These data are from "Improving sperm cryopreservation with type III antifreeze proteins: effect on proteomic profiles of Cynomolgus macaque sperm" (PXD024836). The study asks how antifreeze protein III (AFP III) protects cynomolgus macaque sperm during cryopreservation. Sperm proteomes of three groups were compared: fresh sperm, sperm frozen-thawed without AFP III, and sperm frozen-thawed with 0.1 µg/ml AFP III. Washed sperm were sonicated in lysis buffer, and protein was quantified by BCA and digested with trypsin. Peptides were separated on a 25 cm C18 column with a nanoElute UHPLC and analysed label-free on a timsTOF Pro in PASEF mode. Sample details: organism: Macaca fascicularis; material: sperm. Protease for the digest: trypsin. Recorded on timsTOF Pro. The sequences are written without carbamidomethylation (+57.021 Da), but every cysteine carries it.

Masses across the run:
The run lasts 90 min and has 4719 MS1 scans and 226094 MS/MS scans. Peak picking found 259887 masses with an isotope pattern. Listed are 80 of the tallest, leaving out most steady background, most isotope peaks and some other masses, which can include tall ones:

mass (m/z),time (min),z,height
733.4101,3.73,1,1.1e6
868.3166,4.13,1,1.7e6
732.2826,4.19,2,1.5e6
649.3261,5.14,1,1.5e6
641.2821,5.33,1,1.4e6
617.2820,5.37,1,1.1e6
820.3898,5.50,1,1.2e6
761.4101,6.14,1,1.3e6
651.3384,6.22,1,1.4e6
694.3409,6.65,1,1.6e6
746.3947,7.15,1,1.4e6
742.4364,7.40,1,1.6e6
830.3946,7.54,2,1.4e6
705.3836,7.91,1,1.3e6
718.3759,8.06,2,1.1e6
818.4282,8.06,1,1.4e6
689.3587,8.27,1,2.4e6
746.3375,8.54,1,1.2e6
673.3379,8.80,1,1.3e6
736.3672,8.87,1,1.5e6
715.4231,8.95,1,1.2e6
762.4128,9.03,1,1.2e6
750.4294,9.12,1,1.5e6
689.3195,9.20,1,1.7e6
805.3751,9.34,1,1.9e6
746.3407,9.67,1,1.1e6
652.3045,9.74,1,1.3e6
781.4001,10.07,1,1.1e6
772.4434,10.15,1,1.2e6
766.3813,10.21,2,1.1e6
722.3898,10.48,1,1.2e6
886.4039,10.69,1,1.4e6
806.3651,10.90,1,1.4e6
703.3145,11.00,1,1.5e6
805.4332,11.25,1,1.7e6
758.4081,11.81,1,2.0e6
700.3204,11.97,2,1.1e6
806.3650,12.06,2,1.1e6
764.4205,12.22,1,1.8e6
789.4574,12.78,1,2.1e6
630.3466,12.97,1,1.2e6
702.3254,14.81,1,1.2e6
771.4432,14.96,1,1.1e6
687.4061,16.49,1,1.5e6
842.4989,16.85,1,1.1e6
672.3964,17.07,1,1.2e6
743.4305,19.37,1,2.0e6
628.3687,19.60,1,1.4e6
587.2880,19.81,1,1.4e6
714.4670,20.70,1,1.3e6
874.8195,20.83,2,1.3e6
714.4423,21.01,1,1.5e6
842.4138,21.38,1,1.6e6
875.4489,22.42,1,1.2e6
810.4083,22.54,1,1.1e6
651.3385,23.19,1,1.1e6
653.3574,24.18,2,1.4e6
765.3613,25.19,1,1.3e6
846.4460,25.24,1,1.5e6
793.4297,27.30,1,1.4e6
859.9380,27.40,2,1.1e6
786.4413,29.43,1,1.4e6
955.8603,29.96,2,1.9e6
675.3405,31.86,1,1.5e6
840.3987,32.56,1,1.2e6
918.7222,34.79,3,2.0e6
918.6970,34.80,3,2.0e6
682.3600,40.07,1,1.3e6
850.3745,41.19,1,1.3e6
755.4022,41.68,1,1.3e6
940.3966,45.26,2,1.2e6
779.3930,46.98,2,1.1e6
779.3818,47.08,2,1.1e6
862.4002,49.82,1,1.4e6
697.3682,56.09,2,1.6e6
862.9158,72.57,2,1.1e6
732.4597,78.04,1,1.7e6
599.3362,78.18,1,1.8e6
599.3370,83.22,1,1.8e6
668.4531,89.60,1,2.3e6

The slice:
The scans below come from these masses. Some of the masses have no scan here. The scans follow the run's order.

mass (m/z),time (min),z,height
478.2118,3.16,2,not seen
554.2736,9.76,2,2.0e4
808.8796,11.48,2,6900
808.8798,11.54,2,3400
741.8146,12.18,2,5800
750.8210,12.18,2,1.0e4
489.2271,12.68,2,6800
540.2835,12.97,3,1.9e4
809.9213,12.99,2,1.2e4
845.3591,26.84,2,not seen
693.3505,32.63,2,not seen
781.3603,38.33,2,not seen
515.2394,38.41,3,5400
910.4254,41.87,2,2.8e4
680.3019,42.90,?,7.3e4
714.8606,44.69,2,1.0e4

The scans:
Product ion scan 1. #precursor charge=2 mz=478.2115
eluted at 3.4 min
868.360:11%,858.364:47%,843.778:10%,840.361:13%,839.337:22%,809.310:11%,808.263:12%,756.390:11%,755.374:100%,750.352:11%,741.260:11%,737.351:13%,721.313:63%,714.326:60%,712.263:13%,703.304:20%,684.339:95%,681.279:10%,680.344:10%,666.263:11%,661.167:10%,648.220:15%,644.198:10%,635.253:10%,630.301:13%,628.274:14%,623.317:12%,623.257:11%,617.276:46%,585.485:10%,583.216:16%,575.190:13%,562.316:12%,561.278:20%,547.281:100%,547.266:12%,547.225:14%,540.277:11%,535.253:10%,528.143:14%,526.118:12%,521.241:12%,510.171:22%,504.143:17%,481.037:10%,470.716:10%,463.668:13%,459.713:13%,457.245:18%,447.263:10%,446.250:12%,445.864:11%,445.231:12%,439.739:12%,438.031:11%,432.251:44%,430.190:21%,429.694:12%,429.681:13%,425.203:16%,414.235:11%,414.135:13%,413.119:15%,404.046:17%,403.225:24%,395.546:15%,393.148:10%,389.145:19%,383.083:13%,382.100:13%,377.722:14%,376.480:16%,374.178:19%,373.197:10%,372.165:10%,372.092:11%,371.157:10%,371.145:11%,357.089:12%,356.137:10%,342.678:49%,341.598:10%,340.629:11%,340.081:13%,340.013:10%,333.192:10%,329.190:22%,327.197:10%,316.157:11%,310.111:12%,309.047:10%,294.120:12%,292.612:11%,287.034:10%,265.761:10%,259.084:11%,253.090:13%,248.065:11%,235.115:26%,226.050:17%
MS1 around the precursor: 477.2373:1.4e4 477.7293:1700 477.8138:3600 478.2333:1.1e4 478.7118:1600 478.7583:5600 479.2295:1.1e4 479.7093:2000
Peak identities: 235.12 b2, 429.69 y7^2+, 446.25 y4, 510.17 b4, 561.28 y5, 623.26 b5, 703.30 y6-H2O, 721.31 y6, 809.31 b7, 840.36 y7-H2O, 858.36 y7
Proposed sequence: PHCDLGEK (90%)

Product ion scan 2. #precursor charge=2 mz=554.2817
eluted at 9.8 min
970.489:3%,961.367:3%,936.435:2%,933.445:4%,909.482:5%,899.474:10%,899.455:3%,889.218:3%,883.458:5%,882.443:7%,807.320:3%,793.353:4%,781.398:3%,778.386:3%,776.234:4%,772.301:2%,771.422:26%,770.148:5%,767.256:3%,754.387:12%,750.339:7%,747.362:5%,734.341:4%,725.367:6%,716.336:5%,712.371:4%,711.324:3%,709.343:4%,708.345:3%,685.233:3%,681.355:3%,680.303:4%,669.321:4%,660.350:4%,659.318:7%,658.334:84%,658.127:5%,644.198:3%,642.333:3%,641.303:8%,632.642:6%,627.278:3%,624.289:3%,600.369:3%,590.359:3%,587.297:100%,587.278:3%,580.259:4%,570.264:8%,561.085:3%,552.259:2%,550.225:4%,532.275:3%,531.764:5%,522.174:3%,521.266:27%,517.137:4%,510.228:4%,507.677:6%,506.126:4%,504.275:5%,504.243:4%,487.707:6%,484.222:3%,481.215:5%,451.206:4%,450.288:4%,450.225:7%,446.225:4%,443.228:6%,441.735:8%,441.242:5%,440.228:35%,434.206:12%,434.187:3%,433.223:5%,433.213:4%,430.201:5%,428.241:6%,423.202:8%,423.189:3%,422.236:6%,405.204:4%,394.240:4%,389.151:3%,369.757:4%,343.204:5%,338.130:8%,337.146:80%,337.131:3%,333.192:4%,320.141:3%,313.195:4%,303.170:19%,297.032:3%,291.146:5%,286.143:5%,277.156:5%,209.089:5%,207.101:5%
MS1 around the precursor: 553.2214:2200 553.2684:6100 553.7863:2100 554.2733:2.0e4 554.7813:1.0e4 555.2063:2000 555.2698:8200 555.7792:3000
Peak identities: 209.09 b2, 303.17 y2, 337.15 b3, 422.24 a4, 423.20 y3-NH3, 440.23 y3, 450.23 b4, 484.22 internal AFHQ, 504.24 b5-NH3, 521.27 b5, 587.30 y4, 641.30 y5-NH3, 658.33 y5, 754.39 y6-NH3, 771.42 y6, 882.44 y7-NH3, 899.47 y7, 933.45 b8
Proposed sequence: (pyro)-EPQLAFHQR (75%); else something else (25%)

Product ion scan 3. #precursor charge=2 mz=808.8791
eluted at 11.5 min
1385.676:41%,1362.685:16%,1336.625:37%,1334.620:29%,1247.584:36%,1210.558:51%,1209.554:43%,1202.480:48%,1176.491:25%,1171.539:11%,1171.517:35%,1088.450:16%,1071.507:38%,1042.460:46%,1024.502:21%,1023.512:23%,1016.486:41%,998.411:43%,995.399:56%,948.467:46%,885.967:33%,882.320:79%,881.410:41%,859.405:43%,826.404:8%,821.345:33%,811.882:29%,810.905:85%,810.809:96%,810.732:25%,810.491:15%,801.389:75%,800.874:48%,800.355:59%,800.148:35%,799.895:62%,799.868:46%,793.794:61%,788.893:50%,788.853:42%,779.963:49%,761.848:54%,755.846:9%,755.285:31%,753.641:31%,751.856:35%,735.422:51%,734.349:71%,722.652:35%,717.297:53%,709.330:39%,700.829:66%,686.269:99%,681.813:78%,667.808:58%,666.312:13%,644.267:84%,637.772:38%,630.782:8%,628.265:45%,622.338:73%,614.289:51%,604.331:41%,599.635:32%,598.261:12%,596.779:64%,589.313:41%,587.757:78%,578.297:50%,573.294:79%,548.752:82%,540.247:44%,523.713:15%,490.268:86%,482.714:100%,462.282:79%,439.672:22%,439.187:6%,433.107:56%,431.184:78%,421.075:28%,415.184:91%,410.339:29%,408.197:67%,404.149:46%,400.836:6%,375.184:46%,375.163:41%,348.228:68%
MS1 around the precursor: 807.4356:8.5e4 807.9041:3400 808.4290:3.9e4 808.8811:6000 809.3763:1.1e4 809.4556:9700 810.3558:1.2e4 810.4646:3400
Peak identities: 439.19 b6-H2O, 548.75 b11^2+, 596.78 b12-NH3^2+, 604.33 y6-H2O, 622.34 y6, 667.81 y12^2+, 735.42 y7, 751.86 y14^2+, 799.90 prec-H2O^2+, 800.36 prec-NH3^2+, 1023.51 y9, 1209.55 b12, 1210.56 b12 isotope, 1247.58 y11, 1334.62 y12
Proposed sequence: GGPASSHCQLTLSSSK (90%)

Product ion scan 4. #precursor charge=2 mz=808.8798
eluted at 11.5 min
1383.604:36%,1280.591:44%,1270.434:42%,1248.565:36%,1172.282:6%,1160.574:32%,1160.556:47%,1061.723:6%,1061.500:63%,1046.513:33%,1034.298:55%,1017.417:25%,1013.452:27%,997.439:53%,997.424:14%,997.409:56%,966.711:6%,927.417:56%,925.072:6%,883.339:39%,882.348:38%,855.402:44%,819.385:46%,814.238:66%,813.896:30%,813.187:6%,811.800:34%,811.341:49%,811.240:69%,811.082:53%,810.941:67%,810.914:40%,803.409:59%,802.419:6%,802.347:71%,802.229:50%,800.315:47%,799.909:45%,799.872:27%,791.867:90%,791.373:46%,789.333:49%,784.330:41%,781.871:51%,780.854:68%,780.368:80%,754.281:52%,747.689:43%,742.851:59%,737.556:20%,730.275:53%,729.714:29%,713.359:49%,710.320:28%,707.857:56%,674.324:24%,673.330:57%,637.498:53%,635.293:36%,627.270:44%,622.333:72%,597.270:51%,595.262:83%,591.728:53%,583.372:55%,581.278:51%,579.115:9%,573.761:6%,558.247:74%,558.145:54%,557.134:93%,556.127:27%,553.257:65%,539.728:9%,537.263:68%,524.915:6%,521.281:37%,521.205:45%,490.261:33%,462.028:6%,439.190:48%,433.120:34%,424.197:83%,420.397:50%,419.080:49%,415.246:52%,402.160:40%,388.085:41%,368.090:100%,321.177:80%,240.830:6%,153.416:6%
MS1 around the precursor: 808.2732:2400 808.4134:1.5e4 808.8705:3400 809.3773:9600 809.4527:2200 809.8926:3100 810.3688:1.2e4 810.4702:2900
Peak identities: 321.18 y3, 439.19 b6-H2O, 521.28 y5, 539.73 b11-H2O^2+, 622.33 y6, 742.85 y14-H2O^2+, 754.28 b8, 780.37 y15^2+, 799.87 prec-H2O^2+, 882.35 b9, 1160.57 y10, 1383.60 b14
Proposed sequence: GGPASSHCQLTLSSSK (90%)

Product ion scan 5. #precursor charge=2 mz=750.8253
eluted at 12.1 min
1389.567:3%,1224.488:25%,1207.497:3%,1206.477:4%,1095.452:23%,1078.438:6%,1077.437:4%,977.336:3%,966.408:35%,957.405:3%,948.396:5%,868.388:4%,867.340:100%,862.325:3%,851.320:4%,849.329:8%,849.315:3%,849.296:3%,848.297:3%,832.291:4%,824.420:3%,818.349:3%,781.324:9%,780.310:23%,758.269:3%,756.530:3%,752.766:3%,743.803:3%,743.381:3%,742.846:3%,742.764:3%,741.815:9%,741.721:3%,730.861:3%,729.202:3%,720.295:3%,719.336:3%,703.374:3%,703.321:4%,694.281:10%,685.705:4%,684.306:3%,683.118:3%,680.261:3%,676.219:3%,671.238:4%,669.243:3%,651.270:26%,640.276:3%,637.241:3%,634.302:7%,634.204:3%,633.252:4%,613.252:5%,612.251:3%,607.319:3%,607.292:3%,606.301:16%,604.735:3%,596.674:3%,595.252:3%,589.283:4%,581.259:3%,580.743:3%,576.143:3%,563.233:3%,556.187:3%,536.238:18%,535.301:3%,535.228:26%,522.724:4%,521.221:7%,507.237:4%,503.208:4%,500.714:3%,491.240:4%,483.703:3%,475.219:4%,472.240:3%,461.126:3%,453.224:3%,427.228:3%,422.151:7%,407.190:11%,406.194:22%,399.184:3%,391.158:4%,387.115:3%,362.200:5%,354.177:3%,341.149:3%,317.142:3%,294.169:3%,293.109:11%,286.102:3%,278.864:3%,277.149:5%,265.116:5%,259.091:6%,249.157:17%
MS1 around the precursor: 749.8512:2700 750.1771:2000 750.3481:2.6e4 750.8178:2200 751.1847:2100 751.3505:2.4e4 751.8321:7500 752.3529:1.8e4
Peak identities: 249.16 a2, 259.09 internal EE, 265.12 internal YE-CO, 277.15 b2, 293.11 internal YE, 362.20 y3, 406.19 b3, 422.15 internal YEE, 483.70 y8^2+, 491.24 y4, 507.24 a4, 521.22 internal YEEV, 535.23 b4, 633.25 y5-H2O, 634.30 b5, 651.27 y5, 694.28 y11^2+, 703.32 b6-H2O, 741.82 prec-H2O^2+, 780.31 y6, 849.33 y7-H2O, 867.34 y7, 948.40 y8-H2O, 966.41 y8, 1077.44 y9-H2O, 1095.45 y9, 1206.48 y10-H2O, 1224.49 y10
Proposed sequence: LYEEVSECENTK (99%)

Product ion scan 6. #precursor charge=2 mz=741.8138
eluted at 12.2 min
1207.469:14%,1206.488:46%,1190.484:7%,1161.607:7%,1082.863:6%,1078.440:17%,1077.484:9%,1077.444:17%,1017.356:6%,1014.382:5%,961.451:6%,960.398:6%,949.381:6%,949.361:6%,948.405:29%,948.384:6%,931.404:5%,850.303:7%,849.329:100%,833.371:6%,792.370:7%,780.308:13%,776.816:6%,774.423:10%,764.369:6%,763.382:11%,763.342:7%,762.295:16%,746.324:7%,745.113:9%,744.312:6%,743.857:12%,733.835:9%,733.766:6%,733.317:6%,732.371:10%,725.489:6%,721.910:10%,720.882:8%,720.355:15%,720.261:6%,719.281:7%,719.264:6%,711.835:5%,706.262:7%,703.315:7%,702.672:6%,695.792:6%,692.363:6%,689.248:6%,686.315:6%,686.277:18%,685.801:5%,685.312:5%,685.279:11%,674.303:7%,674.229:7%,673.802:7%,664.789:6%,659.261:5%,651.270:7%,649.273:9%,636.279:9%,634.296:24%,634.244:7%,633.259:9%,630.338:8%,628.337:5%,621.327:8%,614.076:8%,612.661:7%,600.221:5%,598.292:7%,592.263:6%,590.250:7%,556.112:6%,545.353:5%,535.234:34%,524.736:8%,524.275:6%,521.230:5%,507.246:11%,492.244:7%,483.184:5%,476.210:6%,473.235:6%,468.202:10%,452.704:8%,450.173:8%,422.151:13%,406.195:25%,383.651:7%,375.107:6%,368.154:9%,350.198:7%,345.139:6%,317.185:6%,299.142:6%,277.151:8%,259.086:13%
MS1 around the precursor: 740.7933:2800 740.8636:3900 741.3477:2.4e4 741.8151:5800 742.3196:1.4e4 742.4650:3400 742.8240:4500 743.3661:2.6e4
Peak identities: none
Proposed sequence: no peptide assigned

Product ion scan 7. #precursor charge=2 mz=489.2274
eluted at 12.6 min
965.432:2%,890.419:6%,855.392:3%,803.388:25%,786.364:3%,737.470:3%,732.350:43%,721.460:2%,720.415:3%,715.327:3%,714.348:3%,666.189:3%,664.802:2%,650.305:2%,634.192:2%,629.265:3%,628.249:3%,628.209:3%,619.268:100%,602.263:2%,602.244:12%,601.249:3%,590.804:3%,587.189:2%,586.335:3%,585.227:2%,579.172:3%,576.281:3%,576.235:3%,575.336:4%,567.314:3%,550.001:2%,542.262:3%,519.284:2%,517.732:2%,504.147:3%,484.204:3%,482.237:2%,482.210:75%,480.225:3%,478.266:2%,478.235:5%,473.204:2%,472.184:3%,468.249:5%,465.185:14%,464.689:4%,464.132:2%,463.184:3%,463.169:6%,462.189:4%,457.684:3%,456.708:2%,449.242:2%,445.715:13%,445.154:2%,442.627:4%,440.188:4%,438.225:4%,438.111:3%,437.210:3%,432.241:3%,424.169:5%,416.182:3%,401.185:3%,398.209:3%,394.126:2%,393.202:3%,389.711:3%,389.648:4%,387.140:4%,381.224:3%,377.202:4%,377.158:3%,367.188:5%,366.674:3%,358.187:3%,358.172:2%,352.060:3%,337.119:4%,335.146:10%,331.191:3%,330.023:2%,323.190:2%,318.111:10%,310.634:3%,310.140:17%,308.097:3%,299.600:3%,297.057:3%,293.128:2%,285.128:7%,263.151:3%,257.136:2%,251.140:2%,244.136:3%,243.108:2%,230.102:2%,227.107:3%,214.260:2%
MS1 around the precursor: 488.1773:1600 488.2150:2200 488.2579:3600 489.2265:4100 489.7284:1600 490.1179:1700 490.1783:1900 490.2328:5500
Peak identities: 257.14 internal HF-CO, 285.13 internal HF, 310.14 y4^2+, 335.15 y2, 358.17 y5-NH3^2+, 366.67 y5^2+, 445.72 y7^2+, 465.19 y3-NH3, 478.24 b5-H2O, 480.23 prec-H2O^2+, 482.21 y3, 602.24 y4-NH3, 619.27 y4, 715.33 y5-NH3, 732.35 y5, 786.36 y6-NH3, 803.39 y6, 890.42 y7
Proposed sequence: SSALHFCR (99%)

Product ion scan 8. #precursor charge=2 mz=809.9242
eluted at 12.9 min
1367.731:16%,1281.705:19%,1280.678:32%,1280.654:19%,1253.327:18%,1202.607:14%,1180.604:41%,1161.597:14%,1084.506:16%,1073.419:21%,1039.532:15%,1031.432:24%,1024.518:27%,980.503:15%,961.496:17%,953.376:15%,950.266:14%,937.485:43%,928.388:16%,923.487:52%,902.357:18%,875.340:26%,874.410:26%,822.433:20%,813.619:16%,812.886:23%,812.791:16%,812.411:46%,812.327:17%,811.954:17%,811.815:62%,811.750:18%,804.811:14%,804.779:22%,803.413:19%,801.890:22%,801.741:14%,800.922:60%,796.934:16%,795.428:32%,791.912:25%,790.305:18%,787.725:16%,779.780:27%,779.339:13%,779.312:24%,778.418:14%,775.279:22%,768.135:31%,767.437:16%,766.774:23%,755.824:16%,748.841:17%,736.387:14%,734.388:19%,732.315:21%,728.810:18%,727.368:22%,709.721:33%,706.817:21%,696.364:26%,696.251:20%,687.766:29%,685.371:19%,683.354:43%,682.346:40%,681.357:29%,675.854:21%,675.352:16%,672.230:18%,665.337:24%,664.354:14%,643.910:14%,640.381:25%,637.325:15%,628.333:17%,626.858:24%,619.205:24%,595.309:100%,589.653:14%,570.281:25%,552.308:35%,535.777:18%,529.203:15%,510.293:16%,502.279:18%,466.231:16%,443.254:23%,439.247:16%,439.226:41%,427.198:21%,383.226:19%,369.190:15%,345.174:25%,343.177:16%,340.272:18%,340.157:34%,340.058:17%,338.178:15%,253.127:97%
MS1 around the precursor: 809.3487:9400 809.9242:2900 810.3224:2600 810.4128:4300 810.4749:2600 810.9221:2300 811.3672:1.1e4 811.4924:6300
Peak identities: 253.13 y2, 338.18 internal SIH, 340.16 y3, 345.17 b3, 439.23 y4, 552.31 y5, 595.31 b5, 675.35 b13-NH3^2+, 675.85 b13-NH3^2+ isotope, 681.36 y13^2+, 682.35 b6, 696.36 y7, 767.44 a7, 795.43 b7, 800.92 prec-H2O^2+, 923.49 b8, 980.50 b9, 1024.52 y10, 1161.60 y11, 1180.60 b11
Proposed sequence: KESIHSIQGSIVSPH (99%)

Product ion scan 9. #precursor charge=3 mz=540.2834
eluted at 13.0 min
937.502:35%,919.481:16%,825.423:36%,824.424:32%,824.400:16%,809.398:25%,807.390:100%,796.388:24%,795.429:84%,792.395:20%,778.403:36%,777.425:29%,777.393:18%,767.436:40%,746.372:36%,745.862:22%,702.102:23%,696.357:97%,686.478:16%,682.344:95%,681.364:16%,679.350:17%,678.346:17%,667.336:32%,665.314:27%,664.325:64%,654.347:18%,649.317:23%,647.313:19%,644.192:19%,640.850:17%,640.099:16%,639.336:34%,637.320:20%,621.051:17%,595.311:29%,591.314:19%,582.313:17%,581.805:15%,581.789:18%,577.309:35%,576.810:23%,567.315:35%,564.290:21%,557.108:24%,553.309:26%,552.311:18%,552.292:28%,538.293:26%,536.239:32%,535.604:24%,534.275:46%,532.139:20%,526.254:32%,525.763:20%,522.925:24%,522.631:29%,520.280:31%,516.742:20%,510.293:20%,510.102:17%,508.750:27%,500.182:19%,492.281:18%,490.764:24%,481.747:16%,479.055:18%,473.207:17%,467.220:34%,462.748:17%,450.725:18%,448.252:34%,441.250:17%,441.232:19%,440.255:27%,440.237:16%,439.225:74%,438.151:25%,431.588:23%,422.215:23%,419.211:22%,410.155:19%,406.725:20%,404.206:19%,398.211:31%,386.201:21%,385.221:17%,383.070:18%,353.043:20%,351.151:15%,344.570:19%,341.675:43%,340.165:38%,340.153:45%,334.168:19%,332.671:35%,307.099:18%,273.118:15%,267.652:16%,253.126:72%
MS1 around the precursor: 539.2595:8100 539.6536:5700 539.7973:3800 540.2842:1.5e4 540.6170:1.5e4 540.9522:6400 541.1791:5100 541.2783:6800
The same neutral mass as scan 8, in a different charge state and at about the same time. Recurring here: scan 8's b6, b7, y2, y3, y4, y5, y7 and y13^2+.
Peak identities: 253.13 y2, 267.65 y5-H2O^2+, 273.12 internal QGS, 332.67 b6-H2O^2+, 340.17 y3, 341.68 b6^2+, 386.20 internal SIQG, 398.21 b7^2+, 404.21 y8-NH3^2+, 439.23 y4, 440.26 b4-H2O, 441.23 b4-NH3, 467.22 internal ESIH, 481.75 b9-H2O^2+, 490.76 b9^2+, 525.76 b10-NH3^2+, 534.28 b10^2+, 552.31 y5, 567.32 a5, 577.31 b5-H2O, 581.81 b11-H2O^2+, 582.31 b11-NH3^2+, 595.31 b5, 639.34 y6, 654.35 a6, 664.33 b6-H2O, 665.31 b6-NH3, 678.35 y7-H2O, 681.36 y13^2+, 682.34 b6, 696.36 y7, 745.86 y14^2+, 767.44 a7, 777.43 b7-H2O, 778.40 b7-NH3, 795.43 b7, 807.39 y8-NH3, 824.42 y8, 919.48 y9-H2O, 937.50 y9
Proposed sequence: KESIHSIQGSIVSPH (99%)

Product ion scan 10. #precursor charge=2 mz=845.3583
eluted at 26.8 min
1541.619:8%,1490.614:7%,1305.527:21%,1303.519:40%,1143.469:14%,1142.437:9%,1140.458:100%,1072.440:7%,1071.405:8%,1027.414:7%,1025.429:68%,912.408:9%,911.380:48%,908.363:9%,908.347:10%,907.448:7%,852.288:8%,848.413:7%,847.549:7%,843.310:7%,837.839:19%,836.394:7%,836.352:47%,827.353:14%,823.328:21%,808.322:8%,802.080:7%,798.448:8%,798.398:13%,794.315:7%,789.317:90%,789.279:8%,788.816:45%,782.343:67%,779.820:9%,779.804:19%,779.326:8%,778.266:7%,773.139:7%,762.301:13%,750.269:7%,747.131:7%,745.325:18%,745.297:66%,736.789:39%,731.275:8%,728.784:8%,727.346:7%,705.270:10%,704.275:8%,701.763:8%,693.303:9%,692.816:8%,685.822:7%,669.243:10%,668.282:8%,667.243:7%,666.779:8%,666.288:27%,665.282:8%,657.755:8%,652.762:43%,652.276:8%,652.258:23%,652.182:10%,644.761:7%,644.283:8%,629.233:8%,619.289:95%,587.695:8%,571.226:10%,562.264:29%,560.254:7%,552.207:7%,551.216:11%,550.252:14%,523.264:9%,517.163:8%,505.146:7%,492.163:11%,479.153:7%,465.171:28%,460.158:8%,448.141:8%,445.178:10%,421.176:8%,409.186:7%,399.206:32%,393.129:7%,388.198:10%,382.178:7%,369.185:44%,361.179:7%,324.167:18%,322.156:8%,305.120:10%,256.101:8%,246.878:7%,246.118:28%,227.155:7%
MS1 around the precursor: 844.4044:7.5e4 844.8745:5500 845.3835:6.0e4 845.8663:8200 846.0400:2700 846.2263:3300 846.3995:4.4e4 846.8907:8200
Peak identities: 369.19 b3-H2O, 382.18 y3-NH3, 399.21 y3, 445.18 internal GYSH, 465.17 internal WYD, 550.25 b4, 562.26 y4, 619.29 y5, 652.26 y10^2+, 665.28 b5, 736.79 y11-NH3^2+, 745.30 y11^2+, 762.30 b6-NH3, 779.33 b6, 779.82 y12-H2O^2+, 782.34 y6, 788.82 y12^2+, 836.35 prec-H2O^2+, 908.36 b7, 911.38 y7, 1025.43 y8, 1140.46 y9, 1303.52 y10
Proposed sequence: ISWYDNEYGYSHR (99%)

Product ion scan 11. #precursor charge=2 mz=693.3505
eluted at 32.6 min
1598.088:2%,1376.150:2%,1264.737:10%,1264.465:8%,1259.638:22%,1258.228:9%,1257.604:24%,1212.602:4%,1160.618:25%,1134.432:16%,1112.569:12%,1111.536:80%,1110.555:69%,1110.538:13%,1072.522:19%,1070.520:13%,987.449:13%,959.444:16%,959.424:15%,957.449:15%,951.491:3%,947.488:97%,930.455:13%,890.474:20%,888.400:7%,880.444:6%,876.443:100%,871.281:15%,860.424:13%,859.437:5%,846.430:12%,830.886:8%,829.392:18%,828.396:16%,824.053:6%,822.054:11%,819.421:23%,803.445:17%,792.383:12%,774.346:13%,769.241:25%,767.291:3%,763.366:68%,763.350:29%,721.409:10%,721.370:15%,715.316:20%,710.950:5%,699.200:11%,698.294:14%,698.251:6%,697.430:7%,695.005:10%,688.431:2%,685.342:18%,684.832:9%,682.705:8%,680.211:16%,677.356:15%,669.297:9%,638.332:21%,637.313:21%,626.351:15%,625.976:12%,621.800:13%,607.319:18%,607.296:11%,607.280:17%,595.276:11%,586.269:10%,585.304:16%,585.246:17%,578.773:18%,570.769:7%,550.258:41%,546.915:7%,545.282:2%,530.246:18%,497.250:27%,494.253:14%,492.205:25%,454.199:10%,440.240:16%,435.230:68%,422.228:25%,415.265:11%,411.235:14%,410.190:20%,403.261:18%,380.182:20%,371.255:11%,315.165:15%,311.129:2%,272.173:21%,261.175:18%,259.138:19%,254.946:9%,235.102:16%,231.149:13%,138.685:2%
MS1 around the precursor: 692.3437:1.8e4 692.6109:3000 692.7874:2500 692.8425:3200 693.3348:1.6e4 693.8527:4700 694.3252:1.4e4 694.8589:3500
Peak identities: 259.14 b2-NH3, 272.17 y2, 411.24 a3, 435.23 y3, 492.21 internal NVDY, 550.26 y4, 684.83 prec-NH3^2+, 763.37 y6, 819.42 b7-NH3, 859.44 y7-NH3, 876.44 y7, 930.46 y8-NH3, 947.49 y8, 951.49 b8, 1110.56 y9, 1257.60 y10
Proposed sequence: KFYALNVDYPR (90%)

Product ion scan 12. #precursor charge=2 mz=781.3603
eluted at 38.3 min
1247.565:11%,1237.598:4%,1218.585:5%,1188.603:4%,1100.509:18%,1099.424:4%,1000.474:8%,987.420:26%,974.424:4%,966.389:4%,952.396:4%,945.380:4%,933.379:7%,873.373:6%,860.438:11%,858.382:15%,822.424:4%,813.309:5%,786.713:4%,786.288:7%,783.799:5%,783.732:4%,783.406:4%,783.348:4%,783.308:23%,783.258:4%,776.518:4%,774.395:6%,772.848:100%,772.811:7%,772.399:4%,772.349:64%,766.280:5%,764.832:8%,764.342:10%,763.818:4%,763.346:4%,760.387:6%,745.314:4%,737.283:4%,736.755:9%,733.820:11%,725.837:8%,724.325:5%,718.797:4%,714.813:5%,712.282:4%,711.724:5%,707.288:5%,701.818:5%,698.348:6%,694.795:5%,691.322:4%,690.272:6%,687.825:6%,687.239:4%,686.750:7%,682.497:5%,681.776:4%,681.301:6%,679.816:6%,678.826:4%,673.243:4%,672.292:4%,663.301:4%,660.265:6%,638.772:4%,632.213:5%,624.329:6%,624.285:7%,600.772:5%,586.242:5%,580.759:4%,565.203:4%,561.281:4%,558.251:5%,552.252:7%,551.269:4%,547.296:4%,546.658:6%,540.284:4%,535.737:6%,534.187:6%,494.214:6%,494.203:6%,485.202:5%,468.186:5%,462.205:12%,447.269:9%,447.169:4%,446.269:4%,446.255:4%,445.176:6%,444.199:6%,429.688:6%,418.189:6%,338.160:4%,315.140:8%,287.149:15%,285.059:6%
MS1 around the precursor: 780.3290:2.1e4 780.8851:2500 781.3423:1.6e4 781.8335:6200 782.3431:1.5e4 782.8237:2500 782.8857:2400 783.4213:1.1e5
Peak identities: 287.15 a2, 315.14 b2, 429.69 y7^2+, 444.20 b3-H2O, 445.18 b3-NH3, 446.27 y4, 462.21 b3, 485.20 y8-H2O^2+, 494.21 y8^2+, 561.28 y5, 624.29 y10^2+, 698.35 y6, 772.35 prec-H2O^2+, 772.85 prec-NH3^2+, 858.38 y7, 987.42 y8, 1099.42 b8-NH3, 1100.51 y9, 1247.57 y10
Proposed sequence: QWFIECHDLTGR (99%)

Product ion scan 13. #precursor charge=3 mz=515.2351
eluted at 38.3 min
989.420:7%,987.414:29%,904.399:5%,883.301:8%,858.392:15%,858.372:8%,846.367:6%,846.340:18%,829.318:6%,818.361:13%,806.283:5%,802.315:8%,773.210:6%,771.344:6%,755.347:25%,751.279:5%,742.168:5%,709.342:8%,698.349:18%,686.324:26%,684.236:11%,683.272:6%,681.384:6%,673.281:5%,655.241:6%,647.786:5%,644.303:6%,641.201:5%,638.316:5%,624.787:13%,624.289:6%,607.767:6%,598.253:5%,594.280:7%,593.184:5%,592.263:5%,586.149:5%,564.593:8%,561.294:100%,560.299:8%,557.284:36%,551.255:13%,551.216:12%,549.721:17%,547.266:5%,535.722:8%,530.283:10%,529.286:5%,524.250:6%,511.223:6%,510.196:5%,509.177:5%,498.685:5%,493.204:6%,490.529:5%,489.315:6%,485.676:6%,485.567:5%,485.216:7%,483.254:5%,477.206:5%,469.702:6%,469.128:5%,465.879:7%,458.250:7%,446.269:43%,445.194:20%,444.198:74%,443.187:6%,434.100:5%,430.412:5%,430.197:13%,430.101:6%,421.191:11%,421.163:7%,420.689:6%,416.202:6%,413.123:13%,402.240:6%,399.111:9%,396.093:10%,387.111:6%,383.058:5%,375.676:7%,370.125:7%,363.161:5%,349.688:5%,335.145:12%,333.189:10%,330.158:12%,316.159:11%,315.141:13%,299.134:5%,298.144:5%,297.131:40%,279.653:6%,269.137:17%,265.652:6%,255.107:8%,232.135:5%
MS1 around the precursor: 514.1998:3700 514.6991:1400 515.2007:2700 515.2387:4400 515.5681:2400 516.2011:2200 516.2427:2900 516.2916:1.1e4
Compared with scan 12, the neutral mass is about 18.02 Da lighter. Shared peaks include scan 12's b2, y4, y5, y6 and y7.
Peak identities: 232.14 y2, 297.13 b2-H2O, 315.14 b2, 316.16 y3-NH3, 333.19 y3, 349.69 y6^2+, 413.12 internal CHD, 420.69 y7-H2O^2+, 421.19 y7-NH3^2+, 444.20 b3-H2O, 445.19 b3-NH3, 446.27 y4, 485.22 y8^2+, 549.72 b8^2+, 557.28 b4-H2O, 561.29 y5, 647.79 b10-H2O^2+, 686.32 b5, 698.35 y6, 818.36 a6, 829.32 b6-NH3, 846.37 b6, 858.39 y7
Proposed sequence: QWFIE(-h2o)CHDLTGR (80%); else something else (20%)

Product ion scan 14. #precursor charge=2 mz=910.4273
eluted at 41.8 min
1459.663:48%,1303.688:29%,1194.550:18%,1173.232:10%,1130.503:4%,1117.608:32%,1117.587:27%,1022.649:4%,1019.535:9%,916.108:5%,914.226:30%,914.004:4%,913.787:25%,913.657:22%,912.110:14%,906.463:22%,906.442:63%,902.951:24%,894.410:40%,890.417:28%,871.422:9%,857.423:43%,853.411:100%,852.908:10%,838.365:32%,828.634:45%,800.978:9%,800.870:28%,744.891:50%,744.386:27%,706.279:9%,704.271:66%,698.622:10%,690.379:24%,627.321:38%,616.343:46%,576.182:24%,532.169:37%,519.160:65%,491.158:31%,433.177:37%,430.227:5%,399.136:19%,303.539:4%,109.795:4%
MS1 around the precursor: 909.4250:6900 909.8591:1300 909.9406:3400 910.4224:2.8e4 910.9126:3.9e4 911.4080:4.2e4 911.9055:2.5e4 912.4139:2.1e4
Peak identities: 519.16 b4, 576.18 b5, 690.38 y6, 704.27 b6, 744.39 y13^2+, 852.91 y15^2+, 906.46 y8, 1019.54 y9, 1130.50 b10, 1459.66 b13
Proposed sequence: DCGWGKPISESLESVR (99%)

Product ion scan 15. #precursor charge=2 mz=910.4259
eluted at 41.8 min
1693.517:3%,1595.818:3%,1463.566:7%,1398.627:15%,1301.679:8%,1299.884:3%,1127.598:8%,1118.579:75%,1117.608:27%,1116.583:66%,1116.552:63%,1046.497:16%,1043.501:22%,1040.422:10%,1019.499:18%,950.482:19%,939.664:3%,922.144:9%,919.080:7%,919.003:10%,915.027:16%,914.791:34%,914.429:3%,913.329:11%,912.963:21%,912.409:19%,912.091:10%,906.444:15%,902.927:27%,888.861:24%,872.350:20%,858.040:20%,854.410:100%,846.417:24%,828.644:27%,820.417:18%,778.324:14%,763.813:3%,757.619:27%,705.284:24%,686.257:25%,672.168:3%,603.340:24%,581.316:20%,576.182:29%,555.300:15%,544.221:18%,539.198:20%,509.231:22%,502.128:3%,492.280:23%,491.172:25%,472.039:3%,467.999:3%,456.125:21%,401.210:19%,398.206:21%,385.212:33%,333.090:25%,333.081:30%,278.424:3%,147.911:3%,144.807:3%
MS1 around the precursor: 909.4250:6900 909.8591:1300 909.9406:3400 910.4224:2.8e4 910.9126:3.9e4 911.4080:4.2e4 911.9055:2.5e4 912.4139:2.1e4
Peak identities: 333.09 b3, 576.18 b5, 603.34 y5, 686.26 b6-H2O, 906.44 y8, 1116.58 y10, 1301.68 y12
Proposed sequence: DCGWGKPISESLESVR (75%); else something else (25%)

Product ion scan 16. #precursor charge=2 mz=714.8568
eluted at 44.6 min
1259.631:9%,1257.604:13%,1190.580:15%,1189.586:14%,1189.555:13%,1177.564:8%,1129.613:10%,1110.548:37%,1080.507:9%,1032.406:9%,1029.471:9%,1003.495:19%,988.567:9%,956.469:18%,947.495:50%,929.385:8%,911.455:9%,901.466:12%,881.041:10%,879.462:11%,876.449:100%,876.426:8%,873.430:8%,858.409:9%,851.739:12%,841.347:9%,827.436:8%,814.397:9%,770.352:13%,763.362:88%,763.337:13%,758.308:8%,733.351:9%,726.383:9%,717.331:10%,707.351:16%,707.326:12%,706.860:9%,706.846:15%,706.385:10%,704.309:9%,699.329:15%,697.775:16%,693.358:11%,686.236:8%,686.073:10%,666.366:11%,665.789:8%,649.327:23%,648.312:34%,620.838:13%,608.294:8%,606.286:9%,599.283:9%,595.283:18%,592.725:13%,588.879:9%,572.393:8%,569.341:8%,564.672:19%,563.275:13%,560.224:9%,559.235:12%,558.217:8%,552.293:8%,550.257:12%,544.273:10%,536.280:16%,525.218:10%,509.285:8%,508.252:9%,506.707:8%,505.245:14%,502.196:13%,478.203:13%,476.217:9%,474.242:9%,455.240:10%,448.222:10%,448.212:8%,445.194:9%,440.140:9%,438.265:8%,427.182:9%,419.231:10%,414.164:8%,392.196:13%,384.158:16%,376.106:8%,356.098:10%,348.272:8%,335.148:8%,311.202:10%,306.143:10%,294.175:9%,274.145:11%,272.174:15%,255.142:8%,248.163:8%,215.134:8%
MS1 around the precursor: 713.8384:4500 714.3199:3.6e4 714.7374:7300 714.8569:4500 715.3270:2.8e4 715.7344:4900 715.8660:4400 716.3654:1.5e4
Relative to scan 11, this peptide measures about 43.01 Da heavier. The peaks in common include that scan's y2, y4, y6, y7, y8, y9 and y10.
Peak identities: 255.14 y2-NH3, 272.17 y2, 474.24 y8^2+, 550.26 y4, 649.33 y5, 666.37 b5, 763.36 y6, 876.45 y7, 879.46 b7, 947.50 y8, 1110.55 y9, 1257.60 y10
Proposed sequence: K(carb)FYALNVDYPR (90%)

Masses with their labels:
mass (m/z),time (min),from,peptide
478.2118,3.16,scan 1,PHCDLGEK
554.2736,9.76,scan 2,(pyro)-EPQLAFHQR (uncertain)
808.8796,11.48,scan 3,GGPASSHCQLTLSSSK
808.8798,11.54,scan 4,GGPASSHCQLTLSSSK
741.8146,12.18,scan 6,unknown
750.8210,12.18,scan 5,LYEEVSECENTK
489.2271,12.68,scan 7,SSALHFCR
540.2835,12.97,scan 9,KESIHSIQGSIVSPH
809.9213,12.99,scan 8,KESIHSIQGSIVSPH
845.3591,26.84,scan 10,ISWYDNEYGYSHR
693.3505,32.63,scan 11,KFYALNVDYPR
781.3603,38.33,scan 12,QWFIECHDLTGR
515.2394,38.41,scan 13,QWFIE(-h2o)CHDLTGR (uncertain)
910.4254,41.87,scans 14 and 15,DCGWGKPISESLESVR
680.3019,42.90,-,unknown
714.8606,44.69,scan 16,K(carb)FYALNVDYPR